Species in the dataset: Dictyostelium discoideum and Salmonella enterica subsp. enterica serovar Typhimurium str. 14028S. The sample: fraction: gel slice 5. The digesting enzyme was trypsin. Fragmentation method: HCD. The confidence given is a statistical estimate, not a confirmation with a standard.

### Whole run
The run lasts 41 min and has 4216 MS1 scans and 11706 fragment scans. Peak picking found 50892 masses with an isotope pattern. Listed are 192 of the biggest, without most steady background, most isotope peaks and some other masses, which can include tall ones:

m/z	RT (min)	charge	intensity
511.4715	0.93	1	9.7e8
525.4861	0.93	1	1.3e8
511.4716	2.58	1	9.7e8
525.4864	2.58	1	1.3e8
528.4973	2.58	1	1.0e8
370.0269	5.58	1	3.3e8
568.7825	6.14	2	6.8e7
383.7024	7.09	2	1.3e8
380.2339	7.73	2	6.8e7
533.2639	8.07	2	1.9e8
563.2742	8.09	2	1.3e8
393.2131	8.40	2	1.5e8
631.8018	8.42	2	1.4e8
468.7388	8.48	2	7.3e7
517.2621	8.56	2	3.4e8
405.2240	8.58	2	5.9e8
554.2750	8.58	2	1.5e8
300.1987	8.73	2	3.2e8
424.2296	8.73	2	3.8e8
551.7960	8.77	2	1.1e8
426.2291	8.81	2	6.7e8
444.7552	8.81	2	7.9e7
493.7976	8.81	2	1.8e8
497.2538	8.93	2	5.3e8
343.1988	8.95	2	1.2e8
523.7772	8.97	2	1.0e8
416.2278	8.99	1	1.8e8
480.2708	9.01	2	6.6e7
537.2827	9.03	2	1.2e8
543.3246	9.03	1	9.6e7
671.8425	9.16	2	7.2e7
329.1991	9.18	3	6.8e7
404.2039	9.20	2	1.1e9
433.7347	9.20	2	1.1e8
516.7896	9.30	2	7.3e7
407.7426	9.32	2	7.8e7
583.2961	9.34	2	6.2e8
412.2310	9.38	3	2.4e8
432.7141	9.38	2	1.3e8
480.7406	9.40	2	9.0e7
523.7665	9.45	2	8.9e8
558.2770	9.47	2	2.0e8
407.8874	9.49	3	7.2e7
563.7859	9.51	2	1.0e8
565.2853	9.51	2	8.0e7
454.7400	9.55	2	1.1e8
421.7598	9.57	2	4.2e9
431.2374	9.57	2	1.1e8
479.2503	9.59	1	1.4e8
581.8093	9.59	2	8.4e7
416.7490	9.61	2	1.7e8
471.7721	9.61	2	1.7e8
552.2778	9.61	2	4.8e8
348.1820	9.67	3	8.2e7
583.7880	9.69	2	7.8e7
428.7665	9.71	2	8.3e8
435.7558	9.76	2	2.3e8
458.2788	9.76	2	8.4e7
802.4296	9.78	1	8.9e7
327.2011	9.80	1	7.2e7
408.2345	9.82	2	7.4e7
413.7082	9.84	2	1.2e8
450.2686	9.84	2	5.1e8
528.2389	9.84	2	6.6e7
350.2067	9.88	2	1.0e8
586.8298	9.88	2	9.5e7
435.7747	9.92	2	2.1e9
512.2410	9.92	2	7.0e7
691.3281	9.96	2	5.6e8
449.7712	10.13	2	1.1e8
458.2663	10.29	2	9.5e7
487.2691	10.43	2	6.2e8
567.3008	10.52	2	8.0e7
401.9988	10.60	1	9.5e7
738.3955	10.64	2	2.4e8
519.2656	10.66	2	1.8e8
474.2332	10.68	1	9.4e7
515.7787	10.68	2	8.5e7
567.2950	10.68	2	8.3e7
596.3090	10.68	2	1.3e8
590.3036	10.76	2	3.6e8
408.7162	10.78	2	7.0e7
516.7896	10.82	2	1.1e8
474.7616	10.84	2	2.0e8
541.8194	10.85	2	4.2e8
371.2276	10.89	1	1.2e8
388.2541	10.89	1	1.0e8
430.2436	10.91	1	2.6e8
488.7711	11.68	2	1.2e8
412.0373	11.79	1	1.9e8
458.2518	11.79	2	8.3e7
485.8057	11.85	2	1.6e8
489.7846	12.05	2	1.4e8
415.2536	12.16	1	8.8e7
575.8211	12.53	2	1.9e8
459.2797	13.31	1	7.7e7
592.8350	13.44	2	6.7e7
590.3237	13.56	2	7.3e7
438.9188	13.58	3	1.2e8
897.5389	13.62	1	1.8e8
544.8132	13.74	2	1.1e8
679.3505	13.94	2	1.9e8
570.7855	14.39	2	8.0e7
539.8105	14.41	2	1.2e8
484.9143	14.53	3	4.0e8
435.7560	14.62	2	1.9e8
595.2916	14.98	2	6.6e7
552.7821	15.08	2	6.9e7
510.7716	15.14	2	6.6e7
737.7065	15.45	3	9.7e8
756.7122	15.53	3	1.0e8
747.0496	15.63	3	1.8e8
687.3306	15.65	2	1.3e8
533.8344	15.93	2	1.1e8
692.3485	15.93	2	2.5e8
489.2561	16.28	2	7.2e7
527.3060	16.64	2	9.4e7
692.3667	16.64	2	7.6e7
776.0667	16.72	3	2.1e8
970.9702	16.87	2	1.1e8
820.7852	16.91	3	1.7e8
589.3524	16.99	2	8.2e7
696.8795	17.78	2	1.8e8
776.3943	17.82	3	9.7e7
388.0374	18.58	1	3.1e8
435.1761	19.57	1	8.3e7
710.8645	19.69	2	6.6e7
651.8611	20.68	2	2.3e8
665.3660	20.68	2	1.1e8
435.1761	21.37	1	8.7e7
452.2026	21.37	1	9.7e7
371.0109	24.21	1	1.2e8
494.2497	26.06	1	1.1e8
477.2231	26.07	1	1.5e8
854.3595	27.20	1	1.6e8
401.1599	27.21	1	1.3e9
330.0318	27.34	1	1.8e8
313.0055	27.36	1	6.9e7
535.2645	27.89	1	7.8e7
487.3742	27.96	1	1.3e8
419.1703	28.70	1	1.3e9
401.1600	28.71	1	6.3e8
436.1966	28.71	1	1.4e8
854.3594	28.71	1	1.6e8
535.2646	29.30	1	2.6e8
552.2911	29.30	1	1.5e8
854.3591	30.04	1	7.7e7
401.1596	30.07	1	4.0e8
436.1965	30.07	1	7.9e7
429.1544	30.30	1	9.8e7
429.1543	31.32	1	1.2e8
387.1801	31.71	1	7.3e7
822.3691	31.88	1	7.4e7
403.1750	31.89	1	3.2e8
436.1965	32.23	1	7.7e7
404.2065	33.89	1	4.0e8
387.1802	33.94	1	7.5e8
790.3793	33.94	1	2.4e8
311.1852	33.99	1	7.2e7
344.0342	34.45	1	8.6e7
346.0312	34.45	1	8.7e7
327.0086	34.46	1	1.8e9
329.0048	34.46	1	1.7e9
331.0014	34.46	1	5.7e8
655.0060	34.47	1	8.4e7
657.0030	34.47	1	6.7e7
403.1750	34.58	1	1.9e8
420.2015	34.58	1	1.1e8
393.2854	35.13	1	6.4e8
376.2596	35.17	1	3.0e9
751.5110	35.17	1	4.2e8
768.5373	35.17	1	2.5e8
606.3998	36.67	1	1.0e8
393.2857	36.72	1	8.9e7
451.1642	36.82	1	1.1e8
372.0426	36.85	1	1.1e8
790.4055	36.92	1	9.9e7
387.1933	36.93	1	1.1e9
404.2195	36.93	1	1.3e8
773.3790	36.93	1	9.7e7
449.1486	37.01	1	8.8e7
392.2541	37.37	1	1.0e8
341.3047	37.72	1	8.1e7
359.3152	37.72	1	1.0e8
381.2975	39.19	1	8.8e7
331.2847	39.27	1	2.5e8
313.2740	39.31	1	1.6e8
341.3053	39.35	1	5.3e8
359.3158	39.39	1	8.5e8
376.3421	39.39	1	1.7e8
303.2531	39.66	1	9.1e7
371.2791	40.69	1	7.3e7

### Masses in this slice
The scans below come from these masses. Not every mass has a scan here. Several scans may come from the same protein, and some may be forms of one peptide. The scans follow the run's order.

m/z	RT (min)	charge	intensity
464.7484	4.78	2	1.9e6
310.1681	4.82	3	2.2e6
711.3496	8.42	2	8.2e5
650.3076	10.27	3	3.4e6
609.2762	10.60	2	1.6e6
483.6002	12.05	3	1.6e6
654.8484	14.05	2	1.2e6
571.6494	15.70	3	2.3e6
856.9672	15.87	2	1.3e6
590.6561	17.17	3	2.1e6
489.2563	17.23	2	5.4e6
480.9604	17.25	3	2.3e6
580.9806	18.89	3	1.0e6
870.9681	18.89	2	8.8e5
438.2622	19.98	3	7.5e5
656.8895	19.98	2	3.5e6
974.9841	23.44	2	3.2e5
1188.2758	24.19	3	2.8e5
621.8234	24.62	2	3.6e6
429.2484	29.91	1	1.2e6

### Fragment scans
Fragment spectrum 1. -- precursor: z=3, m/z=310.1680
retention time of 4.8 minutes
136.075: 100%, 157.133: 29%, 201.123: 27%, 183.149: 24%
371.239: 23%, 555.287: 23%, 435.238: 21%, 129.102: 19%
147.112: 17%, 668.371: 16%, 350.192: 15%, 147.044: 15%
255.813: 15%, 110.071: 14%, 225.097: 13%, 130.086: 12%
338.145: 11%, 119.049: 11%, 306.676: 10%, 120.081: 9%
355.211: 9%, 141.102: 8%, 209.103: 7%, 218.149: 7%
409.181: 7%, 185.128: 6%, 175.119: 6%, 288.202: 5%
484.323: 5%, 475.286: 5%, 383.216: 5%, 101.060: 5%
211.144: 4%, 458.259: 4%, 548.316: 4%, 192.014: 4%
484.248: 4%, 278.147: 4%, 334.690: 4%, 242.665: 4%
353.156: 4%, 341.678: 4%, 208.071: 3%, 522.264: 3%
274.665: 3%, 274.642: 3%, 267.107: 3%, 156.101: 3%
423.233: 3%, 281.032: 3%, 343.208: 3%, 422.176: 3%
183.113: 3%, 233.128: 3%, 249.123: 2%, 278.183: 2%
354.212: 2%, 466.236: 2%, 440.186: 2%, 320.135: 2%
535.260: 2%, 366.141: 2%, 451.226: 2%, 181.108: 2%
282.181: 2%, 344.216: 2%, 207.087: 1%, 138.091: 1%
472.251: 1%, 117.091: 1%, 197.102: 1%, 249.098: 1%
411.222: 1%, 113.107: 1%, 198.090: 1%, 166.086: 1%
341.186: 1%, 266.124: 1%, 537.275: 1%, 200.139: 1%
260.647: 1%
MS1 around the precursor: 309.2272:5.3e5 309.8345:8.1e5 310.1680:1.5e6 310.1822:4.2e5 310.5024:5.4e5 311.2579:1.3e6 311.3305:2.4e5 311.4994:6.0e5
Ion assignments:
110.071 → imm H
129.102 → y1-H2O
130.086 → y1-NH3
136.075 → imm Y
147.112 → y1
200.139 → y2-H2O
201.123 → y2-NH3
218.149 → y2
233.128 → a2
255.813 → y7^3+
278.147 → y5^2+
282.181 → internal PLA
320.135 → internal AEH-H2O
334.690 → y6^2+
338.145 → internal AEH
355.211 → y3
383.216 → y7^2+
409.181 → internal AEHA
411.222 → internal PLAE
451.226 → internal LAEH
466.236 → y4-H2O
484.248 → y4
537.275 → y5-H2O
555.287 → y5
668.371 → y6
Potential peptides:
#1 YPLAEHAK 0.99
Protein: 4-aminobutyrate aminotransferase (gabT, Q55FI1)

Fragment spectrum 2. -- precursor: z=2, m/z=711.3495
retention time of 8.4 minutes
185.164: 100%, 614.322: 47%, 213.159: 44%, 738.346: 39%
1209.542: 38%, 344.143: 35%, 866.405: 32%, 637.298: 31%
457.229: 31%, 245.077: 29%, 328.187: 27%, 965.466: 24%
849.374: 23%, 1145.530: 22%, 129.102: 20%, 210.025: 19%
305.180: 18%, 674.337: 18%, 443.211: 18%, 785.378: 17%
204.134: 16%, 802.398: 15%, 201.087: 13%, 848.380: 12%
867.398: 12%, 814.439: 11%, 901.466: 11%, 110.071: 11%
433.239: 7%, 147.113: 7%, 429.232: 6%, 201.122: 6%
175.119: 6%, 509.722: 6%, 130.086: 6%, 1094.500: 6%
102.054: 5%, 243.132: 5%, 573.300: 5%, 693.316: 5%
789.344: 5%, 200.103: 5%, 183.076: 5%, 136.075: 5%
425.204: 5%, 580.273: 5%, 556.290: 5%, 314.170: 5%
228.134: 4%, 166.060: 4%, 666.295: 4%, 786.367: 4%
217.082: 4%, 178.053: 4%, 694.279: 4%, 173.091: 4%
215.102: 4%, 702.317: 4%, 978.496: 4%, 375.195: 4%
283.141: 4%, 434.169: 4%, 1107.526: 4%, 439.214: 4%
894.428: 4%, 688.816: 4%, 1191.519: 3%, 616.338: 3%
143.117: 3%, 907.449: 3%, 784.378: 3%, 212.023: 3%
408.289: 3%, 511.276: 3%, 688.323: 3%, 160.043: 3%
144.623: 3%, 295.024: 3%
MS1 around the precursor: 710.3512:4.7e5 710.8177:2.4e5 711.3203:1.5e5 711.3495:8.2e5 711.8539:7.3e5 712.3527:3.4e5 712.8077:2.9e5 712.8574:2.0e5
Ion assignments:
102.054 → imm E
129.102 → y1-H2O
130.086 → y1-NH3
147.113 → y1
173.091 → internal AT
185.164 → a2
204.134 → y2
213.159 → b2
215.102 → internal VD
217.082 → internal DE-CO
228.134 → internal VQ
245.077 → internal DE
305.180 → y3
328.187 → b3
344.143 → internal VDE
429.232 → a4
433.239 → y5
434.169 → internal QTGM(ox)
439.214 → b4-H2O
443.211 → internal VDEV
457.229 → b4
556.290 → b5
573.300 → y7-CH4SO
580.273 → y6
637.298 → y7
738.346 → y8
848.380 → y9-H2O
849.374 → y9-NH3
866.405 → y9
965.466 → y10
1094.500 → y11
1191.519 → y12-H2O
1209.542 → y12
Potential peptides:
#1 IVDEVQTGM(ox)GATGK 0.99
Protein: 4-aminobutyrate aminotransferase (gabT, Q55FI1)

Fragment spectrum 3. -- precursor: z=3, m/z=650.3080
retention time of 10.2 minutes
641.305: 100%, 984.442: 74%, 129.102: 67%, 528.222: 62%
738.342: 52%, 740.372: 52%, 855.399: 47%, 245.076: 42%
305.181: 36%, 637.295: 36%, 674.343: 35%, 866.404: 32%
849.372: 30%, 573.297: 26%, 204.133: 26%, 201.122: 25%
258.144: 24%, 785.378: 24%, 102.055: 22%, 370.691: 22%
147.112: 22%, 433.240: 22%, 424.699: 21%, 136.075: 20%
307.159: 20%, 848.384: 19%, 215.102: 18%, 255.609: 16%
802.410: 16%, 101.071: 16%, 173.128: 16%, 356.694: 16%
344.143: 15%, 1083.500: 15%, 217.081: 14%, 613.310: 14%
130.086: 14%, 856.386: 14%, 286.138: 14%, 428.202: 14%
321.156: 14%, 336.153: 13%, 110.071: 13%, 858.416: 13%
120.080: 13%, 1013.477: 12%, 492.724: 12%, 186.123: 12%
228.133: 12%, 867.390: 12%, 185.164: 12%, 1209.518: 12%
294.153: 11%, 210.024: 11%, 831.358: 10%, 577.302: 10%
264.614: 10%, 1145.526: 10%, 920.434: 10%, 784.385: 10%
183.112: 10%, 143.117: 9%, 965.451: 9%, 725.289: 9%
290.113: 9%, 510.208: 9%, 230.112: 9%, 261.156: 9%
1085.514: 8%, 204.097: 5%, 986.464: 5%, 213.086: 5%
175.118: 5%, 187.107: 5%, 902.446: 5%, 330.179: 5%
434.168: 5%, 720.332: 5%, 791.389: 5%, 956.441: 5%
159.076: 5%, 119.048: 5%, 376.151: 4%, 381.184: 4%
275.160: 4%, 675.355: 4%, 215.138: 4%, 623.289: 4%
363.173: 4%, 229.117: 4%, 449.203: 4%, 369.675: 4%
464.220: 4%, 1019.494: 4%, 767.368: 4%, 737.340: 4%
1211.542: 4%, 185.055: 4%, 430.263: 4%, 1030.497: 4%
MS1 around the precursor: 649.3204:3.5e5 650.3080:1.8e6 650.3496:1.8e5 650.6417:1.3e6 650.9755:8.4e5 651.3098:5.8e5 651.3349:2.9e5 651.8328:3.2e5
Relative to scan 2, the neutral mass is about 527.22 Da heavier. Recurring here: scan 2's y1, y2, y3, y5, y7, y8 and y9. Shifted by that mass: scan 2's b2 to 740.372 (b7 here), b3 to 855.399 (b8 here), b4 to 984.442 (b9 here), b5 to 1083.500 (b10 here).
Ion assignments:
101.071 → imm Q
102.055 → imm E
110.071 → imm H
129.102 → y1-H2O
130.086 → y1-NH3
147.112 → y1
159.076 → internal TG
186.123 → y2-H2O
187.107 → y2-NH3
201.122 → internal EV-CO
204.133 → y2
215.102 → internal VD
217.081 → internal DE-CO
228.133 → internal VQ
229.117 → internal EV
230.112 → internal QT
245.076 → internal DE
255.609 → b5-H2O^2+
264.614 → b5^2+
294.153 → b3
305.181 → y3
321.156 → b6^2+
344.143 → internal VDE
363.173 → b4-H2O
369.675 → y8^2+
370.691 → b7^2+
381.184 → b4
424.699 → y9-H2O^2+
428.202 → b8^2+
433.240 → y5
434.168 → internal QTGM(ox)
464.220 → b5-CH4SO
492.724 → b9^2+
510.208 → b5-H2O
528.222 → b5
573.297 → y7-CH4SO
613.310 → a6
623.289 → b6-H2O
637.295 → y7
641.305 → b6
674.343 → y8-CH4SO
720.332 → y8-H2O
738.342 → y8
740.372 → b7
848.384 → y9-H2O
849.372 → y9-NH3
855.399 → b8
866.404 → y9
956.441 → a9
984.442 → b9
1083.500 → b10
Potential peptides:
#1 HGVSM(ox)IVDEVQTGM(ox)GATGK 0.99
Protein: 4-aminobutyrate aminotransferase (gabT, Q55FI1)

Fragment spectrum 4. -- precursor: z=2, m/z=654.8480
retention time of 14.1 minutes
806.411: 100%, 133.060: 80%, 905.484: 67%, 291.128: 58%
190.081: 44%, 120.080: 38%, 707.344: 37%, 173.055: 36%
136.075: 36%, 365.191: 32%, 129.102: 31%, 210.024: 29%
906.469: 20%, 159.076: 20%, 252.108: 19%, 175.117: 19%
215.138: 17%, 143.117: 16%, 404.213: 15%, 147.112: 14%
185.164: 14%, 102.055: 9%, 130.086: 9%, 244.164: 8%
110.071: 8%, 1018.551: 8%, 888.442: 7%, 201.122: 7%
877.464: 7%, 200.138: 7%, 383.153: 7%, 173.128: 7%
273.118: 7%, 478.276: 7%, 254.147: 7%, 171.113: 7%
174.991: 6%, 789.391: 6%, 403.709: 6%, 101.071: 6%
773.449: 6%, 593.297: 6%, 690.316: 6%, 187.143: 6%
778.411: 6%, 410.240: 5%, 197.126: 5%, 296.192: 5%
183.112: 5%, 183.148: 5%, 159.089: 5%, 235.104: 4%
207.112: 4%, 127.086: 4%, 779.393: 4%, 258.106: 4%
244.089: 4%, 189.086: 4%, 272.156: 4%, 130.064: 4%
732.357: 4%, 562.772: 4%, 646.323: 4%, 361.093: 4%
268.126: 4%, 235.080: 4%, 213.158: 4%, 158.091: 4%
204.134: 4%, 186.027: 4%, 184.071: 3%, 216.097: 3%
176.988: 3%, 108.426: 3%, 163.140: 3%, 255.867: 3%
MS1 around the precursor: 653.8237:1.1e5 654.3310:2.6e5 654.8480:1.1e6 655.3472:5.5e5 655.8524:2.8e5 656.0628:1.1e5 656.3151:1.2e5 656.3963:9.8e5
Ion assignments:
110.071 → imm H
133.060 → y1
159.076 → internal TG
173.055 → y2-NH3
185.164 → internal VI-CO
187.143 → internal IT-CO
190.081 → y2
197.126 → internal IT-H2O
213.158 → internal VI
215.138 → internal IT
235.080 → b2-NH3
252.108 → b2
273.118 → y3-H2O
291.128 → y3
365.191 → b3
403.709 → b7^2+
404.213 → y4
478.276 → b4
593.297 → b5
690.316 → b6-NH3
707.344 → b6
789.391 → b7-NH3
806.411 → b7
905.484 → b8
Potential peptides:
#1 NHLLDNVVITGN 0.99
Protein: 4-aminobutyrate aminotransferase (gabT, Q55FI1)

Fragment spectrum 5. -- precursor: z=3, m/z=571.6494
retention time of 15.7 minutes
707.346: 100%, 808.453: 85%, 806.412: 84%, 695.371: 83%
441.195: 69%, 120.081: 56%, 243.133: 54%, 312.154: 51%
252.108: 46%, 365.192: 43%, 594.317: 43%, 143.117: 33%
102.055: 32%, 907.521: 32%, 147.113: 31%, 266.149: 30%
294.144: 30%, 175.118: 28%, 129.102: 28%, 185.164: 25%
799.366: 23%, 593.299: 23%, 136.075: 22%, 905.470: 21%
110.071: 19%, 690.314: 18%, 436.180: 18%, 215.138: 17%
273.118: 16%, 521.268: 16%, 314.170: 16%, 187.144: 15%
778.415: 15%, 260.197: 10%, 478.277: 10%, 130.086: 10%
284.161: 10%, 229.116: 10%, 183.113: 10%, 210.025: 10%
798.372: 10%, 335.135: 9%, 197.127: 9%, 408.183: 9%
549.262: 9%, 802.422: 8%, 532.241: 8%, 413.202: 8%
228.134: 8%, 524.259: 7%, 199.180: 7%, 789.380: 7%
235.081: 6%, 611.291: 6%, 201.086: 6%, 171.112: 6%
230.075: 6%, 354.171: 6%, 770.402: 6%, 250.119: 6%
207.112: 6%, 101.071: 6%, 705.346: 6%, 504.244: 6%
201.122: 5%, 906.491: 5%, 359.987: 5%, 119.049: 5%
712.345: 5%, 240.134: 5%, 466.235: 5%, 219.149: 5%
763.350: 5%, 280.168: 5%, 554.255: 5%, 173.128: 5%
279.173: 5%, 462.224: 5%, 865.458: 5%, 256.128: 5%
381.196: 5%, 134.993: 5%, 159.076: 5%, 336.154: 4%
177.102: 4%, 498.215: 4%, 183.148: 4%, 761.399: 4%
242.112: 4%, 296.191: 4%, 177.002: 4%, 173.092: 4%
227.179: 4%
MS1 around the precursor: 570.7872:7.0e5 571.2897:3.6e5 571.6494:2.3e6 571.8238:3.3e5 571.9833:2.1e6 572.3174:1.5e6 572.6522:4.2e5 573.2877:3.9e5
Against scan 4, the neutral mass is about 404.24 Da heavier. Shared peaks include scan 4's b2, b3, b4, b5, b6, b7 and b8. Moved by the same mass: scan 4's y2 to 594.317 (y5 here), y3 to 695.371 (y6 here), y4 to 808.453 (y7 here).
Ion assignments:
110.071 → imm H
129.102 → y1-H2O
130.086 → y1-NH3
136.075 → imm Y
147.113 → y1
159.076 → internal TG
187.144 → internal IT-CO
197.127 → internal IT-H2O
201.122 → internal LD-CO
215.138 → internal IT
229.116 → internal LD
230.075 → internal DN
235.081 → b2-NH3
252.108 → b2
260.197 → y2
273.118 → internal TGN
335.135 → internal GNY
354.171 → b6^2+
365.192 → b3
436.180 → internal TGNY
478.277 → b4
593.299 → b5
594.317 → y5
690.314 → b6-NH3
695.371 → y6
707.346 → b6
778.415 → a7
789.380 → b7-NH3
806.412 → b7
808.453 → y7
905.470 → b8
907.521 → y8
Potential peptides:
#1 NHLLDNVVITGNYLK 0.99
Protein: 4-aminobutyrate aminotransferase (gabT, Q55FI1)

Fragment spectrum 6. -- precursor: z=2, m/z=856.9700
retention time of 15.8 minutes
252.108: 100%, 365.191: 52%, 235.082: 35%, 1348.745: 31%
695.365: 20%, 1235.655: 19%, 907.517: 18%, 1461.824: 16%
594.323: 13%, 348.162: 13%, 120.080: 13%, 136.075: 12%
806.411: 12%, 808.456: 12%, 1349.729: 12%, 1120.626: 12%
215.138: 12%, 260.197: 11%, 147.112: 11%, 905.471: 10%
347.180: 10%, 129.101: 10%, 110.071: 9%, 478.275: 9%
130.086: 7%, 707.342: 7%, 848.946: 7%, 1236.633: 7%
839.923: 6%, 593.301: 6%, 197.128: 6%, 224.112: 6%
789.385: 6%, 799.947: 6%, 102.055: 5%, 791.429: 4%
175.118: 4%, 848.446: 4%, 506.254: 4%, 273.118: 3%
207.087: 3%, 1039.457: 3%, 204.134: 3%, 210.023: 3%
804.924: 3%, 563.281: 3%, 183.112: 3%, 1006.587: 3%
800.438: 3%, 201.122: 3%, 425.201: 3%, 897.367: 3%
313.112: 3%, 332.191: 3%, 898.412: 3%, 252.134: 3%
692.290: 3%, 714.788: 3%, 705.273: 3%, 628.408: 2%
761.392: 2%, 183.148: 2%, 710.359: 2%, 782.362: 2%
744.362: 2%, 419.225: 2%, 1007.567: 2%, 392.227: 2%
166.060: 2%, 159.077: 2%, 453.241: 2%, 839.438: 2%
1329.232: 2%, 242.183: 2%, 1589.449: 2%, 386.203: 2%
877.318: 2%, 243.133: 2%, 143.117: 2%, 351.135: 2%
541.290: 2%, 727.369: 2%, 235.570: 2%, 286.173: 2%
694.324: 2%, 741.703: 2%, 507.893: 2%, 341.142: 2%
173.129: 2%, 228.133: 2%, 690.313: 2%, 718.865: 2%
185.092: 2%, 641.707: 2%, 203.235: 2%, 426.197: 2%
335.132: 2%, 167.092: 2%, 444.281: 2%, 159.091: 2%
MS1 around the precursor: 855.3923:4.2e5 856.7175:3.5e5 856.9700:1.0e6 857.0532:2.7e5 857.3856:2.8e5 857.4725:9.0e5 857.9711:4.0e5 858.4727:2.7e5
Same neutral mass as scan 5, in a different charge state and at about the same time. Shared peaks include scan 5's b7, b8, y1, y2, y5, y6, y7 and y8.
Ion assignments:
110.071 → imm H
129.101 → y1-H2O
130.086 → y1-NH3
136.075 → imm Y
147.112 → y1
159.077 → internal TG
197.128 → internal IT-H2O
215.138 → internal IT
224.112 → a2
235.082 → b2-NH3
242.183 → y2-H2O
252.108 → b2
260.197 → y2
273.118 → internal TGN
335.132 → internal GNY
347.180 → b3-H2O
348.162 → b3-NH3
365.191 → b3
386.203 → internal ITGN
453.241 → b8^2+
478.275 → b4
593.301 → b5
594.323 → y5
690.313 → b6-NH3
695.365 → y6
707.342 → b6
718.865 → b13-NH3^2+
727.369 → b13^2+
789.385 → b7-NH3
791.429 → y7-NH3
799.947 → y14^2+
806.411 → b7
808.456 → y7
848.446 → precursor-NH3^2+
848.946 → precursor-NH3^2+ iso1
905.471 → b8
907.517 → y8
1006.587 → y9
1120.626 → y10
1235.655 → y11
1348.745 → y12
1461.824 → y13
Potential peptides:
#1 NHLLDNVVITGNYLK 0.99
Protein: 4-aminobutyrate aminotransferase (gabT, Q55FI1)

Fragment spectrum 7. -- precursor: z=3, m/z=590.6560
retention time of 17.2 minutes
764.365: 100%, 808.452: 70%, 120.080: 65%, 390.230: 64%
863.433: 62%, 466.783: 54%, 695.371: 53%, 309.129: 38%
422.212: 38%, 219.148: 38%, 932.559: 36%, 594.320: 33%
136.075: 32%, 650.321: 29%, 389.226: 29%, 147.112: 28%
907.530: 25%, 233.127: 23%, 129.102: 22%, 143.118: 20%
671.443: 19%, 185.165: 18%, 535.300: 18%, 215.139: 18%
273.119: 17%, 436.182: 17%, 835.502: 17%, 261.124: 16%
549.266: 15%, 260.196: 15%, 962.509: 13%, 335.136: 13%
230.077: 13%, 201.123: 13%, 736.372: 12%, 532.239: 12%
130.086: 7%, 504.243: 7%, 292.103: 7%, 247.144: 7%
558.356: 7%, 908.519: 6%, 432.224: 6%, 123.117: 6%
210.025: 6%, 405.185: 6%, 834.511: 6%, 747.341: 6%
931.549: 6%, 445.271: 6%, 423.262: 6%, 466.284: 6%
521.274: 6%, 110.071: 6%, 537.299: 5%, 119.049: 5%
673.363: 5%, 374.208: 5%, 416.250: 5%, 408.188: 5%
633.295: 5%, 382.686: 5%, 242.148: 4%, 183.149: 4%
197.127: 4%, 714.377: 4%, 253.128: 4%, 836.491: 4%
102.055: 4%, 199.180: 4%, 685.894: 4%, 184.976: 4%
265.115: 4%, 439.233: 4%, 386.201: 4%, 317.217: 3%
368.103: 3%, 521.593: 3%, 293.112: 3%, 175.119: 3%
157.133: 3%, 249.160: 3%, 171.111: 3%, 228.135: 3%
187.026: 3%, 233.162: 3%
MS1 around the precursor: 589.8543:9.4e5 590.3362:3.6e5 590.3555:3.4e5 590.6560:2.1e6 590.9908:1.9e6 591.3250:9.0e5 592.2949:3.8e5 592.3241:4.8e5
Ion assignments:
110.071 → imm H
129.102 → y1-H2O
130.086 → y1-NH3
136.075 → imm Y
147.112 → y1
197.127 → internal IT-H2O
215.139 → internal IT
230.077 → internal DN
260.196 → y2
273.119 → internal TGN
292.103 → b2-NH3
309.129 → b2
335.136 → internal GNY
382.686 → b6^2+
386.201 → internal ITGN
405.185 → b3-NH3
422.212 → b3
423.262 → y3
432.224 → b7^2+
436.182 → internal TGNY
535.300 → b4
537.299 → y4
594.320 → y5
633.295 → b5-NH3
650.321 → b5
695.371 → y6
736.372 → a6
747.341 → b6-NH3
764.365 → b6
808.452 → y7
863.433 → b7
907.530 → y8
962.509 → b8
Potential peptides:
#1 NH(cam)LLDNVVITGNYLK 0.40
#2 (cam)-NHLLDNVVITGNYLK 0.35
Protein: 4-aminobutyrate aminotransferase (gabT, Q55FI1), if the peptide is right

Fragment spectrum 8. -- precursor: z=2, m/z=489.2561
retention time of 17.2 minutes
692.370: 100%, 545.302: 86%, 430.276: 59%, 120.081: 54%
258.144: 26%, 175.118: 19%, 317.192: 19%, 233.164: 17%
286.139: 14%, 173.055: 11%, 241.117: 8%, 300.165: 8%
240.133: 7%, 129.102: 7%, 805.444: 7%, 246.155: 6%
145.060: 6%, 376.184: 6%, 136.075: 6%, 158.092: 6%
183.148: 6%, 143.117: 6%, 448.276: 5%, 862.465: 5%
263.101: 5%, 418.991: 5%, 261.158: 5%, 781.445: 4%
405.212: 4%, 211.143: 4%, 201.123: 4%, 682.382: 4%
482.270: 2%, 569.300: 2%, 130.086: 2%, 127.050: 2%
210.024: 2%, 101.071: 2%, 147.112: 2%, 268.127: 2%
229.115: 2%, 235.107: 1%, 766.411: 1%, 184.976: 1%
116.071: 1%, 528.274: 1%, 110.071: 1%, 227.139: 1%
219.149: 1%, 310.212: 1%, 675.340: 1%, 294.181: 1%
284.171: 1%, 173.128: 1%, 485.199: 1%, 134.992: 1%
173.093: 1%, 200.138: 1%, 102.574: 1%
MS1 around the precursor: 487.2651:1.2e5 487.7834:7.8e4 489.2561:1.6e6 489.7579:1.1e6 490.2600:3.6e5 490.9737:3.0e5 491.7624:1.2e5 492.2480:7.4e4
Ion assignments:
120.081 → imm F
145.060 → a2
158.092 → y1-NH3
173.055 → b2
175.118 → y1
201.123 → internal DI-CO
229.115 → internal DI
233.164 → internal LF-CO
235.107 → internal FD-CO
246.155 → y2
258.144 → a3
261.158 → internal LF
263.101 → internal FD
268.127 → b3-H2O
286.139 → b3
300.165 → y3-NH3
317.192 → y3
376.184 → internal LFD
430.276 → y4
528.274 → y5-NH3
545.302 → y5
675.340 → y6-NH3
692.370 → y6
Potential peptides:
#1 DGLFDIAAR 0.99
Protein: 4-aminobutyrate aminotransferase (gabT, Q55FI1)

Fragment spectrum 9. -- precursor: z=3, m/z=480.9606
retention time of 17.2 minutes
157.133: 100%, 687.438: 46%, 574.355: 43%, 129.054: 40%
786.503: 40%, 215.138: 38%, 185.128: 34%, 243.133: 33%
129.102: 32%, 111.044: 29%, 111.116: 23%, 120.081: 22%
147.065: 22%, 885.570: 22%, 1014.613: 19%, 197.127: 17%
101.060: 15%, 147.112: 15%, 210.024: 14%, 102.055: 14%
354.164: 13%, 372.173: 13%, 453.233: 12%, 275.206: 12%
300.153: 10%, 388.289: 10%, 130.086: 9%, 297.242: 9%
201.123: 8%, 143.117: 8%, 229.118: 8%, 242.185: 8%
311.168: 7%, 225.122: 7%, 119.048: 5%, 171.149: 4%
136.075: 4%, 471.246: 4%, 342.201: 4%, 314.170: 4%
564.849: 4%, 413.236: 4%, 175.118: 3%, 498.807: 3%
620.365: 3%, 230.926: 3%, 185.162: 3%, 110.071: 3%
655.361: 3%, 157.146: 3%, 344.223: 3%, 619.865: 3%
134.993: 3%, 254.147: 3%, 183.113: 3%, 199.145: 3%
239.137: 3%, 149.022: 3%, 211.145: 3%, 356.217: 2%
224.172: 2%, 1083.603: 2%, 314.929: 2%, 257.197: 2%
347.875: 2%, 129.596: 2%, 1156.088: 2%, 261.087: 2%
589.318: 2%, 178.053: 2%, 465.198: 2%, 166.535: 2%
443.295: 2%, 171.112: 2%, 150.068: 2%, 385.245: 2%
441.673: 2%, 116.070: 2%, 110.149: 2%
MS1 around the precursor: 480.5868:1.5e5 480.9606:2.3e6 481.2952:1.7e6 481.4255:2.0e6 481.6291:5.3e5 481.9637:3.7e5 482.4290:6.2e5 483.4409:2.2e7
Ion assignments:
102.055 → imm E
129.102 → y1-H2O
129.596 → y2-NH3^2+
130.086 → y1-NH3
143.117 → internal IG-CO
147.112 → y1
157.133 → a2
171.112 → internal IG
171.149 → internal VV-CO
185.128 → b2
199.145 → internal VV
201.123 → internal EV-CO
215.138 → internal LE-CO
225.122 → internal LE-H2O
229.118 → internal EV
242.185 → internal IK
243.133 → internal LE
257.197 → y2-H2O
275.206 → y2
300.153 → internal IGE
314.170 → b3
342.201 → internal LEV
344.223 → y6^2+
354.164 → internal ELE-H2O
356.217 → internal LEL
372.173 → internal ELE
385.245 → y7-NH3^2+
388.289 → y3
413.236 → internal IGEI
443.295 → y8^2+
471.246 → internal ELEV
498.807 → y9-H2O^2+
574.355 → y5
619.865 → y11-H2O^2+
620.365 → y11-NH3^2+
655.361 → b6
687.438 → y6
786.503 → y7
885.570 → y8
1014.613 → y9
Potential peptides:
#1 ALELEVVIGEIKK 0.99
Protein: 4-aminobutyrate aminotransferase (gabT, Q55FI1)

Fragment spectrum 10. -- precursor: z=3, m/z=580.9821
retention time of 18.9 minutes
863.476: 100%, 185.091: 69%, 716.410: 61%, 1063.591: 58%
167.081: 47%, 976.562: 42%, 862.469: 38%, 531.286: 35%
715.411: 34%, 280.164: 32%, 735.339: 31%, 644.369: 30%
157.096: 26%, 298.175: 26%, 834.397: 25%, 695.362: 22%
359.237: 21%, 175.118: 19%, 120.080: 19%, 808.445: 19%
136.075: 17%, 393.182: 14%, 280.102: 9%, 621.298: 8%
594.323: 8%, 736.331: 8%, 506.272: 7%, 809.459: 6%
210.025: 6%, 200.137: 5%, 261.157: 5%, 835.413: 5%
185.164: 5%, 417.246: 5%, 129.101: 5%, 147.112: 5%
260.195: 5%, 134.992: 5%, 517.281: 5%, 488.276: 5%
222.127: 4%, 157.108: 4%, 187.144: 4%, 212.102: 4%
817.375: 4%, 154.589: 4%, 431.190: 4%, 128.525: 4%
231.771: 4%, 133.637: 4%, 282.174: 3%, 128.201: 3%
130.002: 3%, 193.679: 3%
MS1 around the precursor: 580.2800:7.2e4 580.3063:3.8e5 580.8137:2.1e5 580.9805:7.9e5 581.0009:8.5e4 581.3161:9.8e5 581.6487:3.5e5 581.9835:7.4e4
Relative to scan 5, this peptide measures about 28.00 Da heavier. The peaks in common include scan 5's y1, y2, y5, y6 and y7. Shifted by that mass: scan 5's b2 to 280.102, b3 to 393.182, b4 to 506.272, b5 to 621.298, b6 to 735.339.
Ion assignments:
129.101 → y1-H2O
136.075 → imm Y
147.112 → y1
260.195 → y2
280.102 → b2
393.182 → b3
506.272 → b4
594.323 → y5
621.298 → b5
695.362 → y6
735.339 → b6
808.445 → y7
817.375 → b7-NH3
834.397 → b7
Potential peptides:
#1 (fo)-NHLLDNVVITGNYLK 0.90
Protein: 4-aminobutyrate aminotransferase (gabT, Q55FI1)

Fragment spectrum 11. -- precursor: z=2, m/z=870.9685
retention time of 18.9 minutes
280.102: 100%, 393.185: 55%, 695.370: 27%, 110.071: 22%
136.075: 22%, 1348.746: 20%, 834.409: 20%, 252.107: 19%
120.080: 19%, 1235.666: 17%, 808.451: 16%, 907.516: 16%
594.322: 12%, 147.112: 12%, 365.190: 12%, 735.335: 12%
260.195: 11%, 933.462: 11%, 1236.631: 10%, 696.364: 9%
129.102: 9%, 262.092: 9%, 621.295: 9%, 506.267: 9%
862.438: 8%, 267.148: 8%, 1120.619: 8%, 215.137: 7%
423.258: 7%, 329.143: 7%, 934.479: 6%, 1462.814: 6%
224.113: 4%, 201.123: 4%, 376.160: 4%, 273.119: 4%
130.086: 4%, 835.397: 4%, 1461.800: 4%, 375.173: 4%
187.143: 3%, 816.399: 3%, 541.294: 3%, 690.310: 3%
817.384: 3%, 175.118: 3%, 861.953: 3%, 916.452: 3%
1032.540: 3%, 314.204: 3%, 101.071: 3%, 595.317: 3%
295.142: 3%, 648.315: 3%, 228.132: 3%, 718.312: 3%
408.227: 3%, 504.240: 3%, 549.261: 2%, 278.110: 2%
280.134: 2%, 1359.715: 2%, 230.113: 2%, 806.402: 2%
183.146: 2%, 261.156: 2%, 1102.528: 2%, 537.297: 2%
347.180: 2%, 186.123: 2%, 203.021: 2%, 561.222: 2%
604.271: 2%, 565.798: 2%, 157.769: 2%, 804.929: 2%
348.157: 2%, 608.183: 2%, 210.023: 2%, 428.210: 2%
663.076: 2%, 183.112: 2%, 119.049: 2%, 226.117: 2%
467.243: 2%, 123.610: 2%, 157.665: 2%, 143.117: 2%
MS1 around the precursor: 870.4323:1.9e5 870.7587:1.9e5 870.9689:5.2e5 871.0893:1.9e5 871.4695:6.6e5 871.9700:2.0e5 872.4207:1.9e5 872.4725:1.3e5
Same neutral mass as scan 10, at another charge and at about the same time. Shared peaks include scan 10's b5, b6, b7, y1, y2, y5, y6 and y7.
Ion assignments:
110.071 → imm H
129.102 → y1-H2O
130.086 → y1-NH3
136.075 → imm Y
147.112 → y1
187.143 → internal IT-CO
215.137 → internal IT
252.107 → a2
260.195 → y2
262.092 → b2-H2O
273.119 → internal TGN
278.110 → internal NY
280.102 → b2
314.204 → internal VIT
329.143 → internal DNV
365.190 → a3
375.173 → b3-H2O
376.160 → b3-NH3
393.185 → b3
423.258 → y3
428.210 → internal DNVV
467.243 → b8^2+
506.267 → b4
537.297 → y4
565.798 → b10-NH3^2+
594.322 → y5
604.271 → b5-NH3
621.295 → b5
695.370 → y6
718.312 → b6-NH3
735.335 → b6
808.451 → y7
816.399 → b7-H2O
817.384 → b7-NH3
834.409 → b7
861.953 → precursor-H2O^2+
862.438 → precursor-NH3^2+
907.516 → y8
916.452 → b8-NH3
933.462 → b8
1120.619 → y10
1235.666 → y11
1348.746 → y12
1461.800 → y13
1462.814 → y13 iso1
Potential peptides:
#1 (fo)-NHLLDNVVITGNYLK 0.90
Protein: 4-aminobutyrate aminotransferase (gabT, Q55FI1)

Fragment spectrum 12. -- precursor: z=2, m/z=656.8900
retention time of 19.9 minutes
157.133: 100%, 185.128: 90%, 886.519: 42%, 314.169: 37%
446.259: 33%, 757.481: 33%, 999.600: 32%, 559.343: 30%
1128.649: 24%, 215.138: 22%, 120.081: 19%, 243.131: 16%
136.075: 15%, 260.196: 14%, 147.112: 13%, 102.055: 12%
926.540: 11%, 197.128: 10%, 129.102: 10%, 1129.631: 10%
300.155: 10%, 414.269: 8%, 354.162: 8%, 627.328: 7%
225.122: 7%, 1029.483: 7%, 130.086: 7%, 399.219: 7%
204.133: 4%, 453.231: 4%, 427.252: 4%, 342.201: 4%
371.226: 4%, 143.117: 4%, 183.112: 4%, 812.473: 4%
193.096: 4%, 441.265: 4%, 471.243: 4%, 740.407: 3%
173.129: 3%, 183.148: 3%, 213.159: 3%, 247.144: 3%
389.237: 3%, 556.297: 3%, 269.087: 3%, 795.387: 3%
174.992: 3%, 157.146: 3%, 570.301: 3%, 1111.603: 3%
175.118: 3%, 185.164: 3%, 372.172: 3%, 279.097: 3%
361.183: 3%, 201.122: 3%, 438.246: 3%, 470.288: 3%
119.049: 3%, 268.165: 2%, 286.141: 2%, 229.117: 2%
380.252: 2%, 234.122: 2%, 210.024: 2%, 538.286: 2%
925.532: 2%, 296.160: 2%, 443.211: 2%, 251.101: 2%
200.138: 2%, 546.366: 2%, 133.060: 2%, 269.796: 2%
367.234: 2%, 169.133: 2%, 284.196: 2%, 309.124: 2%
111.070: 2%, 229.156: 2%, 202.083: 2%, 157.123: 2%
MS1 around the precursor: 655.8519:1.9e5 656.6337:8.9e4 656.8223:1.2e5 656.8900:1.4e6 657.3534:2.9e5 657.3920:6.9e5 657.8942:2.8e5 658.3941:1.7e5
Relative to scan 9, this peptide measures about 128.09 Da lighter. Shared peaks include that scan's b2, b3 and y1. Shifted by that mass: scan 9's y3 to 260.196 (y2 here), y5 to 446.259 (y4 here), y6 to 559.343 (y5 here), y8 to 757.481 (y7 here), y9 to 886.519 (y8 here).
Ion assignments:
102.055 → imm E
129.102 → y1-H2O
130.086 → y1-NH3
147.112 → y1
157.133 → a2
185.128 → b2
185.164 → internal VI-CO
201.122 → internal EV-CO
213.159 → internal VI
215.138 → internal LE-CO
225.122 → internal LE-H2O
229.117 → internal EV
243.131 → internal LE
260.196 → y2
296.160 → b3-H2O
300.155 → internal IGE
314.169 → b3
342.201 → internal LEV
354.162 → internal ELE-H2O
371.226 → y3-H2O
372.172 → internal ELE
389.237 → y3
427.252 → b4
441.265 → internal LEVV
446.259 → y4
471.243 → internal ELEV
538.286 → b5-H2O
556.297 → b5
559.343 → y5
757.481 → y7
886.519 → y8
999.600 → y9
1128.649 → y10
Potential peptides:
#1 ALELEVVIGEIK 0.99
Protein: 4-aminobutyrate aminotransferase (gabT, Q55FI1)

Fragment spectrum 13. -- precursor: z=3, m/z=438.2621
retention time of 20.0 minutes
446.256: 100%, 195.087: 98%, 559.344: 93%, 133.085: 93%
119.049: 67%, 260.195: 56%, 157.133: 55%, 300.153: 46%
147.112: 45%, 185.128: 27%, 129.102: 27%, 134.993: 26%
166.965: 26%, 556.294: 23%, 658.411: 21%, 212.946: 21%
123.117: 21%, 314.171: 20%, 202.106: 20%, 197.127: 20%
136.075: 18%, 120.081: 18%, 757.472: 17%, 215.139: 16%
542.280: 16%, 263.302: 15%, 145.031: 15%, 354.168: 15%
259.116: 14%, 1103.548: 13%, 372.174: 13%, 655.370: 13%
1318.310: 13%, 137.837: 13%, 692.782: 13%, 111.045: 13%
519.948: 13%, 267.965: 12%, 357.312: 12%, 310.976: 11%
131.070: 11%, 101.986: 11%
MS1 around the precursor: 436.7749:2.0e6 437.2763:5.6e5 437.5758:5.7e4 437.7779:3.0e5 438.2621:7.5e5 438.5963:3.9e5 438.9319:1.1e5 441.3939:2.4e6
Same neutral mass as scan 12, in a different charge state and at about the same time. The peaks in common include scan 12's b2, b3, b5, y1, y2, y4, y5 and y7.
Ion assignments:
129.102 → y1-H2O
147.112 → y1
157.133 → a2
185.128 → b2
260.195 → y2
300.153 → internal IGE
314.171 → b3
372.174 → internal ELE
446.256 → y4
556.294 → b5
559.344 → y5
655.370 → b6
658.411 → y6
757.472 → y7
Potential peptides:
#1 ALELEVVIGEIK 0.99
Protein: 4-aminobutyrate aminotransferase (gabT, Q55FI1)

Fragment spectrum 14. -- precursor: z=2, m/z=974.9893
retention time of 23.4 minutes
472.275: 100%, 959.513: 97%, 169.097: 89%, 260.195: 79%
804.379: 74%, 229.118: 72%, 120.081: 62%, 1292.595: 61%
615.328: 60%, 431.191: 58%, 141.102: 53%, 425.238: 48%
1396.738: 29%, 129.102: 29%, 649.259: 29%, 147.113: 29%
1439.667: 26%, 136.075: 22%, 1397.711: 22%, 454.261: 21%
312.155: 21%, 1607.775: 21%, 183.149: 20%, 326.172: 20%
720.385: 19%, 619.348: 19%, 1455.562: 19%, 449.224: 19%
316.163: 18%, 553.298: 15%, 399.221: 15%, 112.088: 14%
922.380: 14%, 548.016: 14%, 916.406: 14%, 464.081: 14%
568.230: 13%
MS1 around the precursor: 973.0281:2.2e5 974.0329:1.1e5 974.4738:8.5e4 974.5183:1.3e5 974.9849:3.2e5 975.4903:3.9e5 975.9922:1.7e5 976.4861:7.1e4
Ion assignments:
120.081 → imm F
129.102 → y1-H2O
141.102 → internal PA-CO
147.113 → y1
169.097 → internal PA
229.118 → b2
260.195 → y2
316.163 → internal PAF
431.191 → internal PAFD
454.261 → y4-H2O
472.275 → y4
619.348 → y5
649.259 → internal PAFDW(diox)
720.385 → y6
804.379 → y14^2+
959.513 → y9
1292.595 → y11
1439.667 → y12
1607.775 → y14
Potential peptides:
#1 LDIPAFDW(diox)PAATFPDLK 0.90
Protein: 4-aminobutyrate aminotransferase (gabT, Q55FI1)

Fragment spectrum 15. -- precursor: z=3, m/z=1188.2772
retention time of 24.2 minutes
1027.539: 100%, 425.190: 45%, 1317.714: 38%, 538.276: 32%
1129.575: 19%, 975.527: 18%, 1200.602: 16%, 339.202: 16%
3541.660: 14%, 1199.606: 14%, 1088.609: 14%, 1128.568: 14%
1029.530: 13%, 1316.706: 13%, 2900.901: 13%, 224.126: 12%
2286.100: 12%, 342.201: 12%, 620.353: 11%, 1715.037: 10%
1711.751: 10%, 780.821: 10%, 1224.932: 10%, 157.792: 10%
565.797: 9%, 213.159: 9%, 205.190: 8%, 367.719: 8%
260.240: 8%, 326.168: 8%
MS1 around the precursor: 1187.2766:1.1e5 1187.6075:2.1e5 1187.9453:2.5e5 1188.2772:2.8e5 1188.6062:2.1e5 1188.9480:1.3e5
Ion assignments:
213.159 → internal IV
326.168 → internal VEP
339.202 → internal PIQ
342.201 → internal IVE
425.190 → b3
538.276 → b4
620.353 → y5
975.527 → b9
1027.539 → y8
1088.609 → b10
1128.568 → y9
1129.575 → y9 iso1
1199.606 → y10
1200.602 → y10 iso1
1316.706 → b12
1317.714 → b12 iso1
Potential peptides:
#1 TWHIPVAGIIVEPIQAEGGDNYATPYFFQGLR via the M+3 peak 0.90
Protein: 4-aminobutyrate aminotransferase (gabT, Q55FI1)

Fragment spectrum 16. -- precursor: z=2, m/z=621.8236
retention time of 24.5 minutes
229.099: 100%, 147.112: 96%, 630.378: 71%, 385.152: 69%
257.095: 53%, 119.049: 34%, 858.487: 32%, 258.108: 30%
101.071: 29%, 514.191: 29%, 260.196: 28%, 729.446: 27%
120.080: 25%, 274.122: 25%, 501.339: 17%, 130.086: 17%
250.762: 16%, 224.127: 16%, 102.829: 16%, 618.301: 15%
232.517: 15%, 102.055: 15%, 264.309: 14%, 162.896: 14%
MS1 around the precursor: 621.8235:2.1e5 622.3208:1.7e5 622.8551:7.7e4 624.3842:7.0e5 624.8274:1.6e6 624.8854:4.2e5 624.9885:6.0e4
Ion assignments:
101.071 → imm Q
102.055 → imm E
130.086 → y1-NH3
147.112 → y1
229.099 → a2
257.095 → b2
258.108 → internal QE
260.196 → y2
385.152 → b3
501.339 → y4
514.191 → b4
630.378 → y5
729.446 → y6
858.487 → y7
Potential peptides:
#1 C(pyrocam)LQEVEQLIK 0.75
Protein: 4-aminobutyrate aminotransferase (gabT, Q55FI1), if the peptide is right

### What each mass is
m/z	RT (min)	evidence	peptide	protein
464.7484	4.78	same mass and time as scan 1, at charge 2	YPLAEHAK	gabT
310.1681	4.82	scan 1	YPLAEHAK	gabT
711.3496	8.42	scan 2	IVDEVQTGM(ox)GATGK	gabT
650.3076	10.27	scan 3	HGVSM(ox)IVDEVQTGM(ox)GATGK	gabT
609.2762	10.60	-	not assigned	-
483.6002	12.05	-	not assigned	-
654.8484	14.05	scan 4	NHLLDNVVITGN	gabT
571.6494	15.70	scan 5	NHLLDNVVITGNYLK	gabT
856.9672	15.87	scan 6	NHLLDNVVITGNYLK	gabT
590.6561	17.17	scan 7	NH(cam)LLDNVVITGNYLK (only a guess)	gabT, if the peptide is right
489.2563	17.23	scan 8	DGLFDIAAR	gabT
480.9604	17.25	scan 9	ALELEVVIGEIKK	gabT
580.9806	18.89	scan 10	(fo)-NHLLDNVVITGNYLK	gabT
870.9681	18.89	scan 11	(fo)-NHLLDNVVITGNYLK	gabT
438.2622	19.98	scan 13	ALELEVVIGEIK	gabT
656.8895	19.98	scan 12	ALELEVVIGEIK	gabT
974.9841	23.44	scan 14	LDIPAFDW(diox)PAATFPDLK	gabT
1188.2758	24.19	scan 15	TWHIPVAGIIVEPIQAEGGDNYATPYFFQGLR via the M+3 peak	gabT
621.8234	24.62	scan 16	C(pyrocam)LQEVEQLIK (uncertain)	gabT, if the peptide is right
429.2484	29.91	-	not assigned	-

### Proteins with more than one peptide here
- Scans 1, 2, 3, 4, 5, 6, 8, 9, 10, 11, 12, 13, 14 and 15: 10 peptides of 4-aminobutyrate aminotransferase (gabT, Q55FI1). These scans cover residues 232-256, 275-306, 312-330 and 382-418 of its 495 residues. Scans 7 and 16 may belong here too.